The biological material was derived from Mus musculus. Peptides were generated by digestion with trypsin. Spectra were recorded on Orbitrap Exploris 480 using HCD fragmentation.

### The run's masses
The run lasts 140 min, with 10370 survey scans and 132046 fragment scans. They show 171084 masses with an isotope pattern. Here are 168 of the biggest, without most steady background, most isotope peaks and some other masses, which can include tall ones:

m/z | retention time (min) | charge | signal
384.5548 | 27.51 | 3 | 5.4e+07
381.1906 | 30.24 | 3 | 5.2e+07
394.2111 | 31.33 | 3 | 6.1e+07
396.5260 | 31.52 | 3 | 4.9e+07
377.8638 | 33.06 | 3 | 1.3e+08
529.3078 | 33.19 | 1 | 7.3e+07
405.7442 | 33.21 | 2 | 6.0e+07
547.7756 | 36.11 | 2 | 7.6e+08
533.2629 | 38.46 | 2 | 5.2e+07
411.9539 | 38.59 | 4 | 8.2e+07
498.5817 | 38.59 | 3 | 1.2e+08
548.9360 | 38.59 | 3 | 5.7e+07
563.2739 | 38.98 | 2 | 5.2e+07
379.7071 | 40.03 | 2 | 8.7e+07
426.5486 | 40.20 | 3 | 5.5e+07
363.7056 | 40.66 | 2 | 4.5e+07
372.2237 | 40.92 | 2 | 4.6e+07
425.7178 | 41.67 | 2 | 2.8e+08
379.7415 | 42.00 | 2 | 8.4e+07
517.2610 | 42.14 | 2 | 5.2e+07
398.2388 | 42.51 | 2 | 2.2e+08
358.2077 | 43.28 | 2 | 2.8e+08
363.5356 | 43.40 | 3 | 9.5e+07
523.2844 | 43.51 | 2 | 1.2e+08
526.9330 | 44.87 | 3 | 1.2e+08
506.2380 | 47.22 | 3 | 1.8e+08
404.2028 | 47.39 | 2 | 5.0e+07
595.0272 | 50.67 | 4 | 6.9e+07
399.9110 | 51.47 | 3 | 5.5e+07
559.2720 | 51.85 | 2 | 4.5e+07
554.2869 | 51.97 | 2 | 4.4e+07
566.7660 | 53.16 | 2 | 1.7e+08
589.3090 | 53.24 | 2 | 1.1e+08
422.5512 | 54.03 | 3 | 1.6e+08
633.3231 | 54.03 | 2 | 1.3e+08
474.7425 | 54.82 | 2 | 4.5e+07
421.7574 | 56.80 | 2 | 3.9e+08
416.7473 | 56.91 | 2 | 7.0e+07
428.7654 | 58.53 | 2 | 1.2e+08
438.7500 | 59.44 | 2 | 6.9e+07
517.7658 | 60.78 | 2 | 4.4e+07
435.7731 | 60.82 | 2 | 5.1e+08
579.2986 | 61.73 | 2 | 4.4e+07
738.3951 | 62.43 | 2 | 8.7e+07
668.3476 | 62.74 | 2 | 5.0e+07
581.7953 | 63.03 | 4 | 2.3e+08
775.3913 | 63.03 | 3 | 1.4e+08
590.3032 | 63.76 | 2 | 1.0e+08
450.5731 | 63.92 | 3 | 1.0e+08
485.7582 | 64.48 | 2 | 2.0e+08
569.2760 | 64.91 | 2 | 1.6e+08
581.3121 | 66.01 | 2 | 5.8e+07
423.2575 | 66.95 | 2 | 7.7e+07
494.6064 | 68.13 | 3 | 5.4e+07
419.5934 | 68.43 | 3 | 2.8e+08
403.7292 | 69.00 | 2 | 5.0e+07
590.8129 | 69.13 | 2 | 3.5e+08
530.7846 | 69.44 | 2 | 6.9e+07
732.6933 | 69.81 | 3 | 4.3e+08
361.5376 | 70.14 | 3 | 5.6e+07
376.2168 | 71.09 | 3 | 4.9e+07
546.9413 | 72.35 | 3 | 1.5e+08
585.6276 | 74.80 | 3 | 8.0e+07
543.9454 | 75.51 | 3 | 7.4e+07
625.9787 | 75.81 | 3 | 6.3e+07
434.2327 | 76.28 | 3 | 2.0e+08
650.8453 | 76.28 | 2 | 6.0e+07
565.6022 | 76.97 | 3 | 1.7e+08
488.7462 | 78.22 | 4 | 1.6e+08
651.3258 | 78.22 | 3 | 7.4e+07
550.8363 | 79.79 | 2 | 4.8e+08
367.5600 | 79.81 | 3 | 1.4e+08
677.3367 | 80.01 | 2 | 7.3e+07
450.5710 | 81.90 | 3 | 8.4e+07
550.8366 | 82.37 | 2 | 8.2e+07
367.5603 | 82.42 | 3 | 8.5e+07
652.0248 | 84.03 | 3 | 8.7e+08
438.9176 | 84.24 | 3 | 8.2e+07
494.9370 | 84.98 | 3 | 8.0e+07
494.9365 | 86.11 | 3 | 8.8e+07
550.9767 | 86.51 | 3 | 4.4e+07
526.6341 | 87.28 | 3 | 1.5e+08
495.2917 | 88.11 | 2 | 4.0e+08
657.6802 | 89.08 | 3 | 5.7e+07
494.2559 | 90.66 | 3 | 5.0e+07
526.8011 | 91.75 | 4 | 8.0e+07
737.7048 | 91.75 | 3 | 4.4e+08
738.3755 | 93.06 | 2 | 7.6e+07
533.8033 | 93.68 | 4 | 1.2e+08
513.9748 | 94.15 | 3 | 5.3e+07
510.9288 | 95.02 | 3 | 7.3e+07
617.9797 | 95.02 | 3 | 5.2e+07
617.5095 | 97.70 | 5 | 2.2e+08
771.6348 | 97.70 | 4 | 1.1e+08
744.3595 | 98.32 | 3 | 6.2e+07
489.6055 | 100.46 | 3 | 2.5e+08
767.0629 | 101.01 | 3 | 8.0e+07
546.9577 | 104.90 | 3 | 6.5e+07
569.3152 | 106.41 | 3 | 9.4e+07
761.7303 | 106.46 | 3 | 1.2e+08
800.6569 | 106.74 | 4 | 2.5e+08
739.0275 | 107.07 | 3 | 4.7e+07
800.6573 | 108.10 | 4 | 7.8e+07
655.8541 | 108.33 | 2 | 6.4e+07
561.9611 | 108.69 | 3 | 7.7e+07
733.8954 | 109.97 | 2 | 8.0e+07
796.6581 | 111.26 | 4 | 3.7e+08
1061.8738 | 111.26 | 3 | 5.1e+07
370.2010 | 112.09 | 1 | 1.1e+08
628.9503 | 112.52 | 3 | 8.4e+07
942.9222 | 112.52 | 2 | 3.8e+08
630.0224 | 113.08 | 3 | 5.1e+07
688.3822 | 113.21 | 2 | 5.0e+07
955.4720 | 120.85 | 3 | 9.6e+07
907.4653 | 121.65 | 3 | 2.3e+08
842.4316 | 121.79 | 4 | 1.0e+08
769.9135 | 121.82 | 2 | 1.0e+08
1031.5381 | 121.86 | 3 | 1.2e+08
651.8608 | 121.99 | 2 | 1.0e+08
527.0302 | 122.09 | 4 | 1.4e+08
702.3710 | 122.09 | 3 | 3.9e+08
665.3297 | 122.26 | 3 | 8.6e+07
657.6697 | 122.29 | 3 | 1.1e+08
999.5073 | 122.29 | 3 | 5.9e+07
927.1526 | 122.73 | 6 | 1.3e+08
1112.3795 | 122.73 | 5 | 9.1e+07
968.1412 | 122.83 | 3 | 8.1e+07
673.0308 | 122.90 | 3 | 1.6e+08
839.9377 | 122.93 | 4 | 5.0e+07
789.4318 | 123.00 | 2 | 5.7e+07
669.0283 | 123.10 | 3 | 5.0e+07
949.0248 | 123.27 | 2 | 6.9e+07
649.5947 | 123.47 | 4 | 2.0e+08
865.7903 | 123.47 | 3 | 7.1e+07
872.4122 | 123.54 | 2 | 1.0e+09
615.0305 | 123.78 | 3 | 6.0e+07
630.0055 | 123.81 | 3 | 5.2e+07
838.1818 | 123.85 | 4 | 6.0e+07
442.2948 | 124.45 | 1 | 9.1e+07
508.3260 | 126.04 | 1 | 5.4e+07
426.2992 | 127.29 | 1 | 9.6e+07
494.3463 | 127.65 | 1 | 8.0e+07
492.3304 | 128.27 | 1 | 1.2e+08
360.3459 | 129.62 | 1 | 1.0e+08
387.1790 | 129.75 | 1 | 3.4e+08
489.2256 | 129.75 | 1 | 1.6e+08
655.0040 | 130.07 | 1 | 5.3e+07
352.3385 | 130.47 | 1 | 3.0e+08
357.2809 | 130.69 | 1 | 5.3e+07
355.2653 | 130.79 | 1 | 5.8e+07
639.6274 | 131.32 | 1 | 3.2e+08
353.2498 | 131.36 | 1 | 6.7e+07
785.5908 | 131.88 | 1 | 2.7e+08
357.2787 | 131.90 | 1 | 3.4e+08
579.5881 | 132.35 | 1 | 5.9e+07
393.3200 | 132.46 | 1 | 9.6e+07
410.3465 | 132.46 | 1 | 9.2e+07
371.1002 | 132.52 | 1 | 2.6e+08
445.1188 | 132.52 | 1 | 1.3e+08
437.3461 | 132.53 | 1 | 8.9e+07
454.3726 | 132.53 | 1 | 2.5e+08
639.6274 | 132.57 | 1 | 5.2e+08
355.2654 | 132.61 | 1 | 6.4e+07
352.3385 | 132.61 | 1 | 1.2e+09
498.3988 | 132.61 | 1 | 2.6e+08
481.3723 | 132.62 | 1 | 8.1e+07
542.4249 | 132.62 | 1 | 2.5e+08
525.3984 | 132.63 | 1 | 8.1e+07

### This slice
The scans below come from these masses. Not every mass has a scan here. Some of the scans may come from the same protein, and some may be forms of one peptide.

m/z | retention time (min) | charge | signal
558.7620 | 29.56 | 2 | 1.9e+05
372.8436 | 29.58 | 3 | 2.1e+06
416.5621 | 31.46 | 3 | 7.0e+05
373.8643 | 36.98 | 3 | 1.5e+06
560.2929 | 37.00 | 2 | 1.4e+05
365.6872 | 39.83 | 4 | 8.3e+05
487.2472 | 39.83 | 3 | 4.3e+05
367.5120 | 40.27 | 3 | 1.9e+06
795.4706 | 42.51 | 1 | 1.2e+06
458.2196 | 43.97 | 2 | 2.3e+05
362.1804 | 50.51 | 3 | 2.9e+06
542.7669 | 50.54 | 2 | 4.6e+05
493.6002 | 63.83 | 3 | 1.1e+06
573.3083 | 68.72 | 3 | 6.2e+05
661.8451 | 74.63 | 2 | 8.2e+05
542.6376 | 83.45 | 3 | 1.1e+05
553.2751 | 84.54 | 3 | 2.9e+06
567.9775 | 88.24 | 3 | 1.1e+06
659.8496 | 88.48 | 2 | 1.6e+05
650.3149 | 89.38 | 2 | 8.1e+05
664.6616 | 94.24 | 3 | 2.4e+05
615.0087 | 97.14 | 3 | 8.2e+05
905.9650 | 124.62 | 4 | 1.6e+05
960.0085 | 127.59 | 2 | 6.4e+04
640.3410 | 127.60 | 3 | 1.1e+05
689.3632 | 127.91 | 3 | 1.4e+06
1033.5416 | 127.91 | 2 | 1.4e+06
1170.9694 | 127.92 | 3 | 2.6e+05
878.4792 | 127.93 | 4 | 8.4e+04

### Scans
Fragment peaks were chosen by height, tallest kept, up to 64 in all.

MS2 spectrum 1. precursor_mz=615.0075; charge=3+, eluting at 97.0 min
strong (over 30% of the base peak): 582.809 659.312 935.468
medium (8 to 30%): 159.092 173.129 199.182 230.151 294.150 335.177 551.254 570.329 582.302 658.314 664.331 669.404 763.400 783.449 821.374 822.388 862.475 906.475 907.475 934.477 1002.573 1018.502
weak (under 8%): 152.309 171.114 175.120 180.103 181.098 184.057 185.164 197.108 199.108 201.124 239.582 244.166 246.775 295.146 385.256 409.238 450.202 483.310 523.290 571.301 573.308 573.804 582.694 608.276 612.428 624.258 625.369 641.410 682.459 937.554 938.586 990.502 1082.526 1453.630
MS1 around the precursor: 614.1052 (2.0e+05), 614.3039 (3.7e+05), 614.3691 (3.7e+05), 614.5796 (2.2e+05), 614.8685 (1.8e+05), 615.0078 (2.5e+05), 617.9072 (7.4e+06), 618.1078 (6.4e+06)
Rank 1: IRVNSVNPTVVLTDMGK
Est. probability: 99%
Competing matches: none close
Assigned peaks: y3 = 335.177 | y4 = 450.202 | y5 = 551.254 | y6 = 664.331 | y7 = 763.400 | y8 = 862.475 | b4 = 483.310 | b5 = 570.329 | b6 = 669.404 | b7 = 783.449 | a6 = 641.410

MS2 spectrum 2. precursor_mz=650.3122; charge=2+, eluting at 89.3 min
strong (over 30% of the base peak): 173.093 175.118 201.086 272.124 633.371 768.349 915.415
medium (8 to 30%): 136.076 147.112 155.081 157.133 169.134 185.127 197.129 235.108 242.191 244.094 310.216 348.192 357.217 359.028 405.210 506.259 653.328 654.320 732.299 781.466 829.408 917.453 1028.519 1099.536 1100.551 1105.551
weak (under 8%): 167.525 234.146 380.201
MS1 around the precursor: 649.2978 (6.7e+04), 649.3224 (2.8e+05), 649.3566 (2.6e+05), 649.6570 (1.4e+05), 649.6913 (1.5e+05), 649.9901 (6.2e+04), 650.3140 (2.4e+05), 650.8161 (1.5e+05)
Rank 1: AEALFDFTGNSK
Est. probability: 99%
Competing matches: none close
Assigned peaks: y1 = 147.112 | y2 = 234.146 | y3 = 348.192 | y4 = 405.210 | y5 = 506.259 | y6 = 653.328 | y7 = 768.349 | y8 = 915.415 | y9 = 1028.519 | y10 = 1099.536 | b2 = 201.086 | b3 = 272.124 | a2 = 173.093 | int AL-CO = 157.133 | int AL = 185.127

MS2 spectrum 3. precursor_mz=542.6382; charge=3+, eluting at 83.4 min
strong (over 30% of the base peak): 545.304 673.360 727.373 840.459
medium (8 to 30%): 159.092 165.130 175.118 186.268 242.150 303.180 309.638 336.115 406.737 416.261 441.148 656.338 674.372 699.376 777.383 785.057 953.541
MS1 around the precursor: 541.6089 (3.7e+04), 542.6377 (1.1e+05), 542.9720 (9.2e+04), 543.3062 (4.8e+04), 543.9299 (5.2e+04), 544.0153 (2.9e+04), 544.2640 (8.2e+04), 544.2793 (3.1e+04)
Rank 1: LQRAEELIQEIQR
Est. probability: 99%
Competing matches: none close
Assigned peaks: y1 = 175.118 | y2 = 303.180 | y3 = 416.261 | y4 = 545.304 | y5 = 673.360 | b2 = 242.150 | b6 = 727.373 | b7 = 840.459 | b8 = 953.541 | y5-NH3 = 656.338 | a6 = 699.376

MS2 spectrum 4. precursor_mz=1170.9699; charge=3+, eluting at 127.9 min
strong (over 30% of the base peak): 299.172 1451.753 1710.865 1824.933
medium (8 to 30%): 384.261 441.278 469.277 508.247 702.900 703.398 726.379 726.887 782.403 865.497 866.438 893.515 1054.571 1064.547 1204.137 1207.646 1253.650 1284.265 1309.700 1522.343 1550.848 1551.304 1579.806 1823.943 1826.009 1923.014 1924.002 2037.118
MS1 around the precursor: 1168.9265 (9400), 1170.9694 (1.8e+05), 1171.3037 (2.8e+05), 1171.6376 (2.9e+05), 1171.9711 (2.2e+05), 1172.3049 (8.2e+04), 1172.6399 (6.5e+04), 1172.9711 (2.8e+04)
Rank 1: ALGGIGPVDLLVNNAALVIMQPFLEVTKEAFDR
Est. probability: 90%
Competing matches: none close
Assigned peaks: y4 = 508.247 | y7 = 866.438 | y10 = 1207.646 | y12 = 1451.753 | y12^2 = 726.379 | y13 = 1579.806 | y14 = 1710.865 | y15 = 1823.943 | y16 = 1923.014 | y23^2 = 1309.700 | b4 = 299.172 | b6 = 469.277 | b10 = 893.515 | y12^2 M+1 = 726.887 | y15 M+1 = 1824.933 | y16 M+1 = 1924.002

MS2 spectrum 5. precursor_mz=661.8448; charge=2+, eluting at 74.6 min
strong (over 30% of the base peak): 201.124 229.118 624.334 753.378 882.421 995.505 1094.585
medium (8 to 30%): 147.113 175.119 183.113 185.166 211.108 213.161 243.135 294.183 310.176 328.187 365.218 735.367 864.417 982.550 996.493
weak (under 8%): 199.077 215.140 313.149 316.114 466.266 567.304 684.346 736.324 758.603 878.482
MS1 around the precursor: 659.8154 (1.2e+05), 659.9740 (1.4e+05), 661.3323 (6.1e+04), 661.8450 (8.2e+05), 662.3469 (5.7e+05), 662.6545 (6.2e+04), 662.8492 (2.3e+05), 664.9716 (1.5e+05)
Rank 1: EVVLEEGTTAFK
Est. probability: 99%
Competing matches: none close
Assigned peaks: y1 = 147.113 | y2 = 294.183 | y3 = 365.218 | y4 = 466.266 | y6 = 624.334 | y7 = 753.378 | y8 = 882.421 | y9 = 995.505 | b2 = 229.118 | b3 = 328.187 | y7-H2O = 735.367 | y8-H2O = 864.417 | b2-H2O = 211.108 | b3-H2O = 310.176 | a2 = 201.124 | int VL-CO = 185.166 | int VL = 213.161 | int LE-CO = 215.140 | int LE = 243.135 | int EEG = 316.114

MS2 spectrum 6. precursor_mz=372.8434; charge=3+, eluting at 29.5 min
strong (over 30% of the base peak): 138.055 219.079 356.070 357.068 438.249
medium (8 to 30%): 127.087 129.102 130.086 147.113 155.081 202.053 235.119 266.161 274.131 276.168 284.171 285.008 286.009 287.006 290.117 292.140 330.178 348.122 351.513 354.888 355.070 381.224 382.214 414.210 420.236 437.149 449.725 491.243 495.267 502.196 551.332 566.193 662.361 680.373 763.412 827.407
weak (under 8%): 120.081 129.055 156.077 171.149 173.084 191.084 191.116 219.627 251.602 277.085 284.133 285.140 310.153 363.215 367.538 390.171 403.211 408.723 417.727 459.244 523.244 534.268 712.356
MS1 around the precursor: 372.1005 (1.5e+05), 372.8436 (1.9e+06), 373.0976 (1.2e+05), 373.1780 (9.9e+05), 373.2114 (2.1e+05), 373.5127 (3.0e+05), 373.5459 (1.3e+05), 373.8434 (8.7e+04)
Rank 1: AM[Oxidation]AM[Oxidation]ELGPHK
Est. probability: 99%
Competing matches: none close
Assigned peaks: y1 = 147.113 | y2 = 284.171 | y3 = 381.224 | y3^2 = 191.116 | y4 = 438.249 | y4^2 = 219.627 | y5 = 551.332 | y5^2 = 276.168 | y6 = 680.373 | y7 = 827.407 | y7^2 = 414.210 | y8^2 = 449.725 | y9^2 = 523.244 | b2 = 219.079 | b3 = 290.117 | b4 = 437.149 | b5 = 566.193 | y1-H2O = 129.102 | y1-NH3 = 130.086 | y2-H2O = 266.161 | y3-H2O = 363.215 | y4-H2O = 420.236 | y6-H2O = 662.361 | y7-CH4SO = 763.412 | y8-CH4SO^2 = 417.727 | y9-CH4SO^2 = 491.243 | b2-CH4SO = 155.081 | b5-CH4SO = 502.196 | a2 = 191.084 | precursor-CH4SO^3 = 351.513 | int GPH = 292.140 | int AM[Oxidation]E = 348.122 | int M[Oxidation]EL = 390.171

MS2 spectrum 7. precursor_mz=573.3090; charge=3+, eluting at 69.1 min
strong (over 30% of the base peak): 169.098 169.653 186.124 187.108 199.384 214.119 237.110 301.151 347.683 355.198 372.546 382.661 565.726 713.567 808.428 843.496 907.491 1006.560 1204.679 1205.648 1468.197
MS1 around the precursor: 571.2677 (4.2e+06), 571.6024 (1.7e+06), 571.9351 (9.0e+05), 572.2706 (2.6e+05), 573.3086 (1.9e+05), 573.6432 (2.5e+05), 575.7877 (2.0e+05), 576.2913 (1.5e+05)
Rank 1: VNSVNPTVVLTDM[Oxidation]GKK
Est. probability: 90%
Competing matches: none close
Assigned peaks: y7 = 808.428 | y8 = 907.491 | y9 = 1006.560 | b2 = 214.119 | b3 = 301.151 | y8-CH4SO = 843.496 | a2 = 186.124 | int SV-H2O = 169.098 | int SV = 187.108

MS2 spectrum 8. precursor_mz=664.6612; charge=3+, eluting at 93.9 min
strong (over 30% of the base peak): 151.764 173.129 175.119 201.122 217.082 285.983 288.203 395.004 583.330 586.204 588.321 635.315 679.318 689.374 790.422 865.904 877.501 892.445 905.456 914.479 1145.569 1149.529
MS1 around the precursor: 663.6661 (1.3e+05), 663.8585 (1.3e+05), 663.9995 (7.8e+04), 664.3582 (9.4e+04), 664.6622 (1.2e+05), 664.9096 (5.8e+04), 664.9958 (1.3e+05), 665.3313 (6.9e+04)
Rank 1: ILKDFPEDEDTTNWLR
Est. probability: 90%
Competing matches: none close
Assigned peaks: y1 = 175.119 | y2 = 288.203 | y4 = 588.321 | y5 = 689.374 | y6 = 790.422 | y7 = 905.456 | y9 = 1149.529 | int DT = 217.082 | int PEDED = 586.204

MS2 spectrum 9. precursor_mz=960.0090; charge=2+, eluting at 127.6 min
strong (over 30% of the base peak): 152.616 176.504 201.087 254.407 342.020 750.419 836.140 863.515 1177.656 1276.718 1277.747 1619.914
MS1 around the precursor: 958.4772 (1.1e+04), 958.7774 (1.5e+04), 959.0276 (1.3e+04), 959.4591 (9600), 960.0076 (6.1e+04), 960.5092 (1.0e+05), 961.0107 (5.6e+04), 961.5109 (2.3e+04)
Rank 1: AEVEDVVNSILFLLSDR
Est. probability: 90%
Competing matches: none close
Assigned peaks: y6 = 750.419 | y7 = 863.515 | y10 = 1177.656 | y11 = 1276.718 | b2 = 201.087

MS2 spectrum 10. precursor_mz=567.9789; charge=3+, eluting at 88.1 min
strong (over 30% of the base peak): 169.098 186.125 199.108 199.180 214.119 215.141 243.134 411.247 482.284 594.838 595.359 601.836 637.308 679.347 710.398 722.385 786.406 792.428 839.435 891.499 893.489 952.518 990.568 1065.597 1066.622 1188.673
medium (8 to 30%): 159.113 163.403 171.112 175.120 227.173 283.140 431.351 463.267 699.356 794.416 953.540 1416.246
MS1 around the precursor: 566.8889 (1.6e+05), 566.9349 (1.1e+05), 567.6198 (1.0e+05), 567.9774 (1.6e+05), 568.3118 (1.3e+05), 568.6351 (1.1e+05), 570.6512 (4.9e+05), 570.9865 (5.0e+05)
Relative to scan 7, this peptide measures about 15.99 Da lighter. Recurring here: scan 7's b2. Moved by the same mass: scan 7's y7 to 792.428, y8 to 891.499, y9 to 990.568.
Rank 1: VNSVNPTVVLTDMGKK
Est. probability: 90%
Competing matches: none close
Assigned peaks: y4 = 463.267 | y6 = 679.347 | y7 = 792.428 | y8 = 891.499 | y9 = 990.568 | y11 = 1188.673 | y11^2 = 594.838 | b2 = 214.119 | b3-H2O = 283.140 | a2 = 186.125 | int PT-CO = 171.112 | int PT = 199.108 | int LT = 215.141

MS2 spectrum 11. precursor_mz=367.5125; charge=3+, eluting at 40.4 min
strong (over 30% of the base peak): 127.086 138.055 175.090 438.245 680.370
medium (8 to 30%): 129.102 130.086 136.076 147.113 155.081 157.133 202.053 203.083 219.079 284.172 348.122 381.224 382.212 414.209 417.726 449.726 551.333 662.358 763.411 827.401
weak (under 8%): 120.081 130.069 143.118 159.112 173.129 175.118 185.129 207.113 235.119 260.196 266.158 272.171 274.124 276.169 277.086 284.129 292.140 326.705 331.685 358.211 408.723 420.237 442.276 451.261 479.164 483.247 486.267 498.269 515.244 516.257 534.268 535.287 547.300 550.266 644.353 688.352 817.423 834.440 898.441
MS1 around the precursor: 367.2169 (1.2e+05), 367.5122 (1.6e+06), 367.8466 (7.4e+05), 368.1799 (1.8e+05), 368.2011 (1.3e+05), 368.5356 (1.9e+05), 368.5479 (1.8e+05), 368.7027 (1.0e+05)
Compared with scan 6, this peptide measures about 15.99 Da lighter. Recurring here: that scan's y3, y4, y5, y5^2, y6, y7, y7^2 and y8^2. Shifted by that mass, divided by the ion's charge: that scan's b2 to 203.083, b3 to 274.124, y9^2 to 515.244.
Rank 1: AMAM[Oxidation]ELGPHK
Est. probability: 99%
Competing matches: none close
Assigned peaks: y1 = 147.113 | y2 = 284.172 | y3 = 381.224 | y4 = 438.245 | y5 = 551.333 | y5^2 = 276.169 | y6 = 680.370 | y7 = 827.401 | y7^2 = 414.209 | y8 = 898.441 | y8^2 = 449.726 | y9^2 = 515.244 | b2 = 203.083 | b3 = 274.124 | y1-H2O = 129.102 | y1-NH3 = 130.086 | y4-H2O = 420.237 | y6-H2O = 662.358 | y6-H2O^2 = 331.685 | y7-CH4SO = 763.411 | y8-CH4SO = 834.440 | y8-CH4SO^2 = 417.726 | y9-CH4SO^2 = 483.247 | a2 = 175.090 | int GP-CO = 127.086 | int GP = 155.081 | int AM[Oxidation] = 219.079 | int PH = 235.119 | int M[Oxidation]E = 277.086 | int GPH = 292.140 | int AM[Oxidation]E = 348.122 | int MAM[Oxidation]E = 479.164

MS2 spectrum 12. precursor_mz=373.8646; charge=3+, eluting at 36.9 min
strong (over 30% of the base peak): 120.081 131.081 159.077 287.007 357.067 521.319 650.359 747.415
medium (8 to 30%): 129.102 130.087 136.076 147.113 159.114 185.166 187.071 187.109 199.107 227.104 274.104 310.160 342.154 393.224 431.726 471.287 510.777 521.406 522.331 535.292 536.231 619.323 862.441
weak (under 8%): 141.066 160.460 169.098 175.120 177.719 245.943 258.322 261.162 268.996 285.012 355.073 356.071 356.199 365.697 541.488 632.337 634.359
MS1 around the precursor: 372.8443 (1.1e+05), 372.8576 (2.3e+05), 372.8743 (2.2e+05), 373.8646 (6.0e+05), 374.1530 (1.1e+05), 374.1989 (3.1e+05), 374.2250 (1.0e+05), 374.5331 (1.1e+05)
Rank 1: VSADPEFARK
Est. probability: 99%
Competing matches: none close
Assigned peaks: y1 = 147.113 | y4 = 521.319 | y4^2 = 261.162 | y5 = 650.359 | y6 = 747.415 | y7 = 862.441 | y7^2 = 431.726 | b2 = 187.109 | y1-H2O = 129.102 | y1-NH3 = 130.087 | y6-NH3^2 = 365.697 | b2-H2O = 169.098 | a2 = 159.114 | int SAD = 274.104 | immonium F = 120.081

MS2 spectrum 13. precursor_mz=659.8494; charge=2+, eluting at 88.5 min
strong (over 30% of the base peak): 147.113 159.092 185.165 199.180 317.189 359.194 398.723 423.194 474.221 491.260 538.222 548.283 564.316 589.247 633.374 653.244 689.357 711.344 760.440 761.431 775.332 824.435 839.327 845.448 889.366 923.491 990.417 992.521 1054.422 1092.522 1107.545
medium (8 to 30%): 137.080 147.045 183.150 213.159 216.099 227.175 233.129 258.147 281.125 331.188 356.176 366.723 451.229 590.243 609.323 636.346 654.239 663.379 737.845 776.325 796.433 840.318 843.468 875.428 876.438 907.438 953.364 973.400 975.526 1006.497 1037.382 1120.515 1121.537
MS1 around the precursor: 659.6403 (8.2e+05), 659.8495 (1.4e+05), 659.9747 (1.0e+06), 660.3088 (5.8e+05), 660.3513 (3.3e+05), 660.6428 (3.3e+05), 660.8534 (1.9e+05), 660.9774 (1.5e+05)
Rank 1: LLSDEDVGLMVK
Est. probability: 90%
Competing matches: none close
Assigned peaks: y1 = 147.113 | y7 = 761.431 | y10 = 1092.522 | b2 = 227.175 | a2 = 199.180

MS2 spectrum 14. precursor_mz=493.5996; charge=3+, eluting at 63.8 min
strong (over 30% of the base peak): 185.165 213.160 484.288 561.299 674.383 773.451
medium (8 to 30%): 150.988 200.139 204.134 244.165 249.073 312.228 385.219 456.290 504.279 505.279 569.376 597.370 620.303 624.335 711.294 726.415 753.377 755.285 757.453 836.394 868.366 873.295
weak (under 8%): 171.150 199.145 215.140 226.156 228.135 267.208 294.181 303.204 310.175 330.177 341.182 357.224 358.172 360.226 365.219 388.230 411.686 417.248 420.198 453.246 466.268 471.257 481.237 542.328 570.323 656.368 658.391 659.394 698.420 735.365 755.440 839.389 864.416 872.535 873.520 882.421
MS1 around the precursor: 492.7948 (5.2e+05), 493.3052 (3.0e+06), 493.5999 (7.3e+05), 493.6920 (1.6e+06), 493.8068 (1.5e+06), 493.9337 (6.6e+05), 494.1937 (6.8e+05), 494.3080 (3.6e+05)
Compared with scan 5, the neutral mass is about 156.10 Da heavier. The peaks in common include scan 5's y2, y3, y4, y6, y7 and y8. Moved by the same mass: that scan's b2 to 385.219 (b3 here), b3 to 484.288 (b4 here).
Rank 1: REVVLEEGTTAFK
Est. probability: 90%
Competing matches: none close
Assigned peaks: y2 = 294.181 | y3 = 365.219 | y4 = 466.268 | y6 = 624.335 | y7 = 753.377 | y8 = 882.421 | b3 = 385.219 | b4 = 484.288 | b5 = 597.370 | b6 = 726.415 | y7-H2O = 735.365 | y8-H2O = 864.416 | a3 = 357.224 | a4 = 456.290 | a5 = 569.376 | a6 = 698.420
Looks chimeric with: LVVLGSGGVGK/2 at m/z 493.31, with y2 = 204.134 | b2 = 213.160 | y3 = 303.204 | b3 = 312.228 | y4 = 360.226 | y5 = 417.248 | y6 = 504.279 | y7 = 561.299 | y8 = 674.383 | y9 = 773.451

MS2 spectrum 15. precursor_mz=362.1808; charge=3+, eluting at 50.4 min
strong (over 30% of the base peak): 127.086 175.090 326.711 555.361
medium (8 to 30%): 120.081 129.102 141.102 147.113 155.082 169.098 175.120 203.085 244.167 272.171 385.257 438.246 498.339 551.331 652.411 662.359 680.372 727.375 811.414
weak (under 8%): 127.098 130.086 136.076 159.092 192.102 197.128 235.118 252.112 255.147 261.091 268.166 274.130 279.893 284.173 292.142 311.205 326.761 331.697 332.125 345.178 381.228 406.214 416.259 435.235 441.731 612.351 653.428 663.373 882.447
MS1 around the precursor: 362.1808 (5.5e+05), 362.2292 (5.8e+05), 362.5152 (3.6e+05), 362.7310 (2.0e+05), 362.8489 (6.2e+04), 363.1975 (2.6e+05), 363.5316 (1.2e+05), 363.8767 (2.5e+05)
Relative to scan 11, this peptide measures about 16.00 Da lighter. The peaks in common include that scan's b2, y1, y2, y3, y4, y5 and y6. Moved by the same mass, divided by the ion's charge: scan 11's y7 to 811.414, y7^2 to 406.214, y8 to 882.447, y8^2 to 441.731.
Rank 1: AMAMELGPHK
Est. probability: 99%
Competing matches: none close
Assigned peaks: y1 = 147.113 | y2 = 284.173 | y3 = 381.228 | y4 = 438.246 | y5 = 551.331 | y6 = 680.372 | y7 = 811.414 | y7^2 = 406.214 | y8 = 882.447 | y8^2 = 441.731 | b2 = 203.085 | y1-H2O = 129.102 | y1-NH3 = 130.086 | y6-H2O = 662.359 | a2 = 175.090 | int LGP = 268.166 | int GPH = 292.142 | int AME = 332.125

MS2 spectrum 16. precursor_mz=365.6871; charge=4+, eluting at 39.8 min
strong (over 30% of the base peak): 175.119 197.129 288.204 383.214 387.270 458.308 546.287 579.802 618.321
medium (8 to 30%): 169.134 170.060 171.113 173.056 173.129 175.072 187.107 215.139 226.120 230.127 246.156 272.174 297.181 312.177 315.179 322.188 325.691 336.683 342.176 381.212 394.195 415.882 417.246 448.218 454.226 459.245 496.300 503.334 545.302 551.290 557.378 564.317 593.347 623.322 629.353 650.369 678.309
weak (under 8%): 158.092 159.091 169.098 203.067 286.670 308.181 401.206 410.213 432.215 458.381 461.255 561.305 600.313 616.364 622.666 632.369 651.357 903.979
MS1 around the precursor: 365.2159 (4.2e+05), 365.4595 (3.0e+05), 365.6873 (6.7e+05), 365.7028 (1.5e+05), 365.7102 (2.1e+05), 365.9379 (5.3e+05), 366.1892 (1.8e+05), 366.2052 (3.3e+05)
Rank 1: VDSGYRVHEELR
Est. probability: 99%
Competing matches: none close
Assigned peaks: y1 = 175.119 | y2 = 288.204 | y3 = 417.246 | y4 = 546.287 | y5^2 = 342.176 | y8^2 = 551.290 | y9^2 = 579.802 | y10^2 = 623.322 | y10^3 = 415.882 | y11^3 = 454.226 | y1-NH3 = 158.092 | y7-NH3^2 = 461.255 | a2 = 187.107

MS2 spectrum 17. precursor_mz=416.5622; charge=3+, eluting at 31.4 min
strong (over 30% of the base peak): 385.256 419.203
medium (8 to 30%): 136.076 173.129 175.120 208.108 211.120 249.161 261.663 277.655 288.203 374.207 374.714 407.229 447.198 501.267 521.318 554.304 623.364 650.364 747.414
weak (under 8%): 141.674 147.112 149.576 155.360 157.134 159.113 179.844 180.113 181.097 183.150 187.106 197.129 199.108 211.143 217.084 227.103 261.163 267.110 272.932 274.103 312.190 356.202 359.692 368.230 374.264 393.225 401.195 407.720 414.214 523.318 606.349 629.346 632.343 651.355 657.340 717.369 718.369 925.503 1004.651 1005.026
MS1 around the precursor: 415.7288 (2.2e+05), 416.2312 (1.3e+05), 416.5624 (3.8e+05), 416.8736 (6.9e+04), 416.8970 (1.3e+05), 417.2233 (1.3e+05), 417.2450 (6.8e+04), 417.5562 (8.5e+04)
Compared with scan 12, this peptide measures about 128.09 Da heavier. Recurring here: scan 12's y1, y4, y4^2, y5 and y6.
Rank 1: KVSADPEFARK
Est. probability: 90%
Competing matches: none close
Assigned peaks: y1 = 147.112 | y4 = 521.318 | y4^2 = 261.163 | y5 = 650.364 | y6 = 747.414 | y6^2 = 374.207 | b5 = 501.267 | y5-H2O = 632.343 | b2-NH3 = 211.143 | b4-H2O = 368.230

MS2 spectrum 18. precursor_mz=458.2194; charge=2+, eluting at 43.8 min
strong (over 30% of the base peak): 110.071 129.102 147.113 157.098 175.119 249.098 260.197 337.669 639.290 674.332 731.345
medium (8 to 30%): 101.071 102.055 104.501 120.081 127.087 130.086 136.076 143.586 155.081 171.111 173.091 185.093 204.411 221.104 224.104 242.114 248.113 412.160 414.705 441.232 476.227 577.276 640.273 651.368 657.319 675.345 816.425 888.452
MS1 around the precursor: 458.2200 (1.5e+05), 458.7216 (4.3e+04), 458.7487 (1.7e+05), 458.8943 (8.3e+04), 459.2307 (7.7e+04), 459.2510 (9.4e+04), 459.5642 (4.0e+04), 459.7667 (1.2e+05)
Rank 1: SPGPTWDR
Est. probability: 99%
Competing matches: none close
Assigned peaks: y1 = 175.119 | y3 = 476.227 | y4 = 577.276 | y5 = 674.332 | y5^2 = 337.669 | y6 = 731.345 | y7^2 = 414.705 | b2 = 185.093 | b3 = 242.114 | b3-H2O = 224.104 | a2 = 157.098

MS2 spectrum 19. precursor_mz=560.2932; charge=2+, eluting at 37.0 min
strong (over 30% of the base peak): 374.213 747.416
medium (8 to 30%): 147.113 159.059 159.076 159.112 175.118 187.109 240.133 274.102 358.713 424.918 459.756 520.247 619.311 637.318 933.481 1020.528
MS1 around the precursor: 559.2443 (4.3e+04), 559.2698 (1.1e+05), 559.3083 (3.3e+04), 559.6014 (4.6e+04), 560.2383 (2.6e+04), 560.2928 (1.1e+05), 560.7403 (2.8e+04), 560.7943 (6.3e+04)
The same neutral mass as scan 12, at another charge and at about the same time. Recurring here: that scan's b2, y1 and y6.
Rank 1: VSADPEFARK
Est. probability: 90%
Competing matches: none close
Assigned peaks: y1 = 147.113 | y6 = 747.416 | y6^2 = 374.213 | y8 = 933.481 | b2 = 187.109 | b3-H2O = 240.133 | a2 = 159.112 | int SA = 159.076 | int SAD = 274.102

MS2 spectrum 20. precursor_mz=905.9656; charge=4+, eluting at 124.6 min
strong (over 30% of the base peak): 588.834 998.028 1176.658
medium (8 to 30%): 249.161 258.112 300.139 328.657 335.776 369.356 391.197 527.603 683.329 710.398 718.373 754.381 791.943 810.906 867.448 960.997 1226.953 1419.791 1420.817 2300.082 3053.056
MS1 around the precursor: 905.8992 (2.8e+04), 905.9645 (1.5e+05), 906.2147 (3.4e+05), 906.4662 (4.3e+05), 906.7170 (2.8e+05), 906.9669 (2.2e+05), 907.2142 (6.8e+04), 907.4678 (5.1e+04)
Rank 1: LYNLDVFQYELNNPMALYGSVPVLLAHSFHR
Est. probability: 90%
Competing matches: none close
Assigned peaks: y5 = 683.329 | y6 = 754.381 | y7 = 867.448 | y10 = 1176.658 | y10^2 = 588.834 | y13 = 1419.791 | y13^2 = 710.398 | y14^2 = 791.943 | y18^2 = 998.028 | b3 = 391.197 | b6 = 718.373 | a2 = 249.161 | int PMA = 300.139

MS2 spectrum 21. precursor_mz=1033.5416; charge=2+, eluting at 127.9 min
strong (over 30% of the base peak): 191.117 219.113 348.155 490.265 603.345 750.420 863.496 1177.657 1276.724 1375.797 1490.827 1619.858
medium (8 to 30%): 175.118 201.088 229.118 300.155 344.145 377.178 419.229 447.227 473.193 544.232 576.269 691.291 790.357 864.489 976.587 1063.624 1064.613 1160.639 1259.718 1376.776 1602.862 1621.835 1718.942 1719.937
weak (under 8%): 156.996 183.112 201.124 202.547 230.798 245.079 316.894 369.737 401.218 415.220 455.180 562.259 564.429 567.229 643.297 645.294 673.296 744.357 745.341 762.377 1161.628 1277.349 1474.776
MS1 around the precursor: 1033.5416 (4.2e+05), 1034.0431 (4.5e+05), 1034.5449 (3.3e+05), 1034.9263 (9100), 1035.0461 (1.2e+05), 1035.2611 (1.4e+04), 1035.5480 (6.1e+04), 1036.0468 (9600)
Relative to scan 9, the neutral mass is about 147.07 Da heavier. The peaks in common include scan 9's y6, y7, y10 and y11. Shifted by that mass: that scan's b2 to 348.155 (b3 here).
Rank 1: FAEVEDVVNSILFLLSDR
Est. probability: 99%
Competing matches: none close
Assigned peaks: y1 = 175.118 | y3 = 377.178 | y4 = 490.265 | y5 = 603.345 | y6 = 750.420 | y7 = 863.496 | y8 = 976.587 | y9 = 1063.624 | y10 = 1177.657 | y11 = 1276.724 | y12 = 1375.797 | y13 = 1490.827 | y14 = 1619.858 | y15 = 1718.942 | b2 = 219.113 | b3 = 348.155 | b4 = 447.227 | b5 = 576.269 | b6 = 691.291 | b7 = 790.357 | y10-NH3 = 1160.639 | y11-NH3 = 1259.718 | y14-NH3 = 1602.862 | a2 = 191.117 | a4 = 419.229 | int SI-H2O = 183.112 | int AE = 201.088 | int SI = 201.124 | int EV = 229.118 | int ED = 245.079 | int AEV = 300.155 | int VED = 344.145 | y15 M+1 = 1719.937

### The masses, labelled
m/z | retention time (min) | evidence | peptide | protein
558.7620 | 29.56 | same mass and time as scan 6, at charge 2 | AM[Oxidation]AM[Oxidation]ELGPHK | Cbr2
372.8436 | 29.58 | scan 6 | AM[Oxidation]AM[Oxidation]ELGPHK | Cbr2
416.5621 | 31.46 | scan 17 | KVSADPEFARK | Cbr2
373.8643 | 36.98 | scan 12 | VSADPEFARK | Cbr2
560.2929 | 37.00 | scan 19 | VSADPEFARK | Cbr2
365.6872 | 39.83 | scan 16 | VDSGYRVHEELR | Ganab
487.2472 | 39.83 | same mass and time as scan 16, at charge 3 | VDSGYRVHEELR | Ganab
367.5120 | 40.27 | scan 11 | AMAM[Oxidation]ELGPHK | Cbr2
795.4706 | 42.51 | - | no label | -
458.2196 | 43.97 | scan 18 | SPGPTWDR | Dhx9
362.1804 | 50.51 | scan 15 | AMAMELGPHK | Cbr2
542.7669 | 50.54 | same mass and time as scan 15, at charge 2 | AMAMELGPHK | Cbr2
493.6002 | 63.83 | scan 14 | REVVLEEGTTAFK | Cd36
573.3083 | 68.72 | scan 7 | VNSVNPTVVLTDM[Oxidation]GKK | Cbr2
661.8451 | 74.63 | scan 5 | EVVLEEGTTAFK | Cd36
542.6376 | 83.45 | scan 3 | LQRAEELIQEIQR | Rabep2
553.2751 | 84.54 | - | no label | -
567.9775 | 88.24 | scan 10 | VNSVNPTVVLTDMGKK | Cbr2
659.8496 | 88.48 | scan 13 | LLSDEDVGLMVK | Ncf4
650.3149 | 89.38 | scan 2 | AEALFDFTGNSK | Ncf4
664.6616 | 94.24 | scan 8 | ILKDFPEDEDTTNWLR | Ncf4
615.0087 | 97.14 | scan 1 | IRVNSVNPTVVLTDMGK | Cbr2
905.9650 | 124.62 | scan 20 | LYNLDVFQYELNNPMALYGSVPVLLAHSFHR | Ganab
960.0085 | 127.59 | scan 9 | AEVEDVVNSILFLLSDR | Cbr2
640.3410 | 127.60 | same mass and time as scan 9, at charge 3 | AEVEDVVNSILFLLSDR | Cbr2
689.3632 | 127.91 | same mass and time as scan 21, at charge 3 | FAEVEDVVNSILFLLSDR | Cbr2
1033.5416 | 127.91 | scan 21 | FAEVEDVVNSILFLLSDR | Cbr2
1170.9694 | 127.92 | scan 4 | ALGGIGPVDLLVNNAALVIMQPFLEVTKEAFDR | Cbr2
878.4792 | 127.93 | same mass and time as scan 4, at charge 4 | ALGGIGPVDLLVNNAALVIMQPFLEVTKEAFDR | Cbr2

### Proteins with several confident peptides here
- Scans 1, 4, 6, 7, 9, 10, 11, 12, 15, 17, 19 and 21: 8 peptides of Carbonyl reductase [NADPH] 2 (Cbr2, P08074). These scans cover residues 70-102, 162-199 and 209-226 of its 244 residues.
- Scans 2, 8 and 13: 3 peptides of Neutrophil cytosol factor 4 (Ncf4, P97369). These scans cover residues 175-186, 226-241 and 297-308 of its 339 residues.
- Scans 5 and 14: 2 peptides of Platelet glycoprotein 4 (Cd36, Q08857). These scans cover residues 40-52 of its 472 residues.
- Scans 16 and 20: 2 peptides of Neutral alpha-glucosidase AB (Ganab, Q8BHN3). These scans cover residues 279-309 and 473-484 of its 944 residues.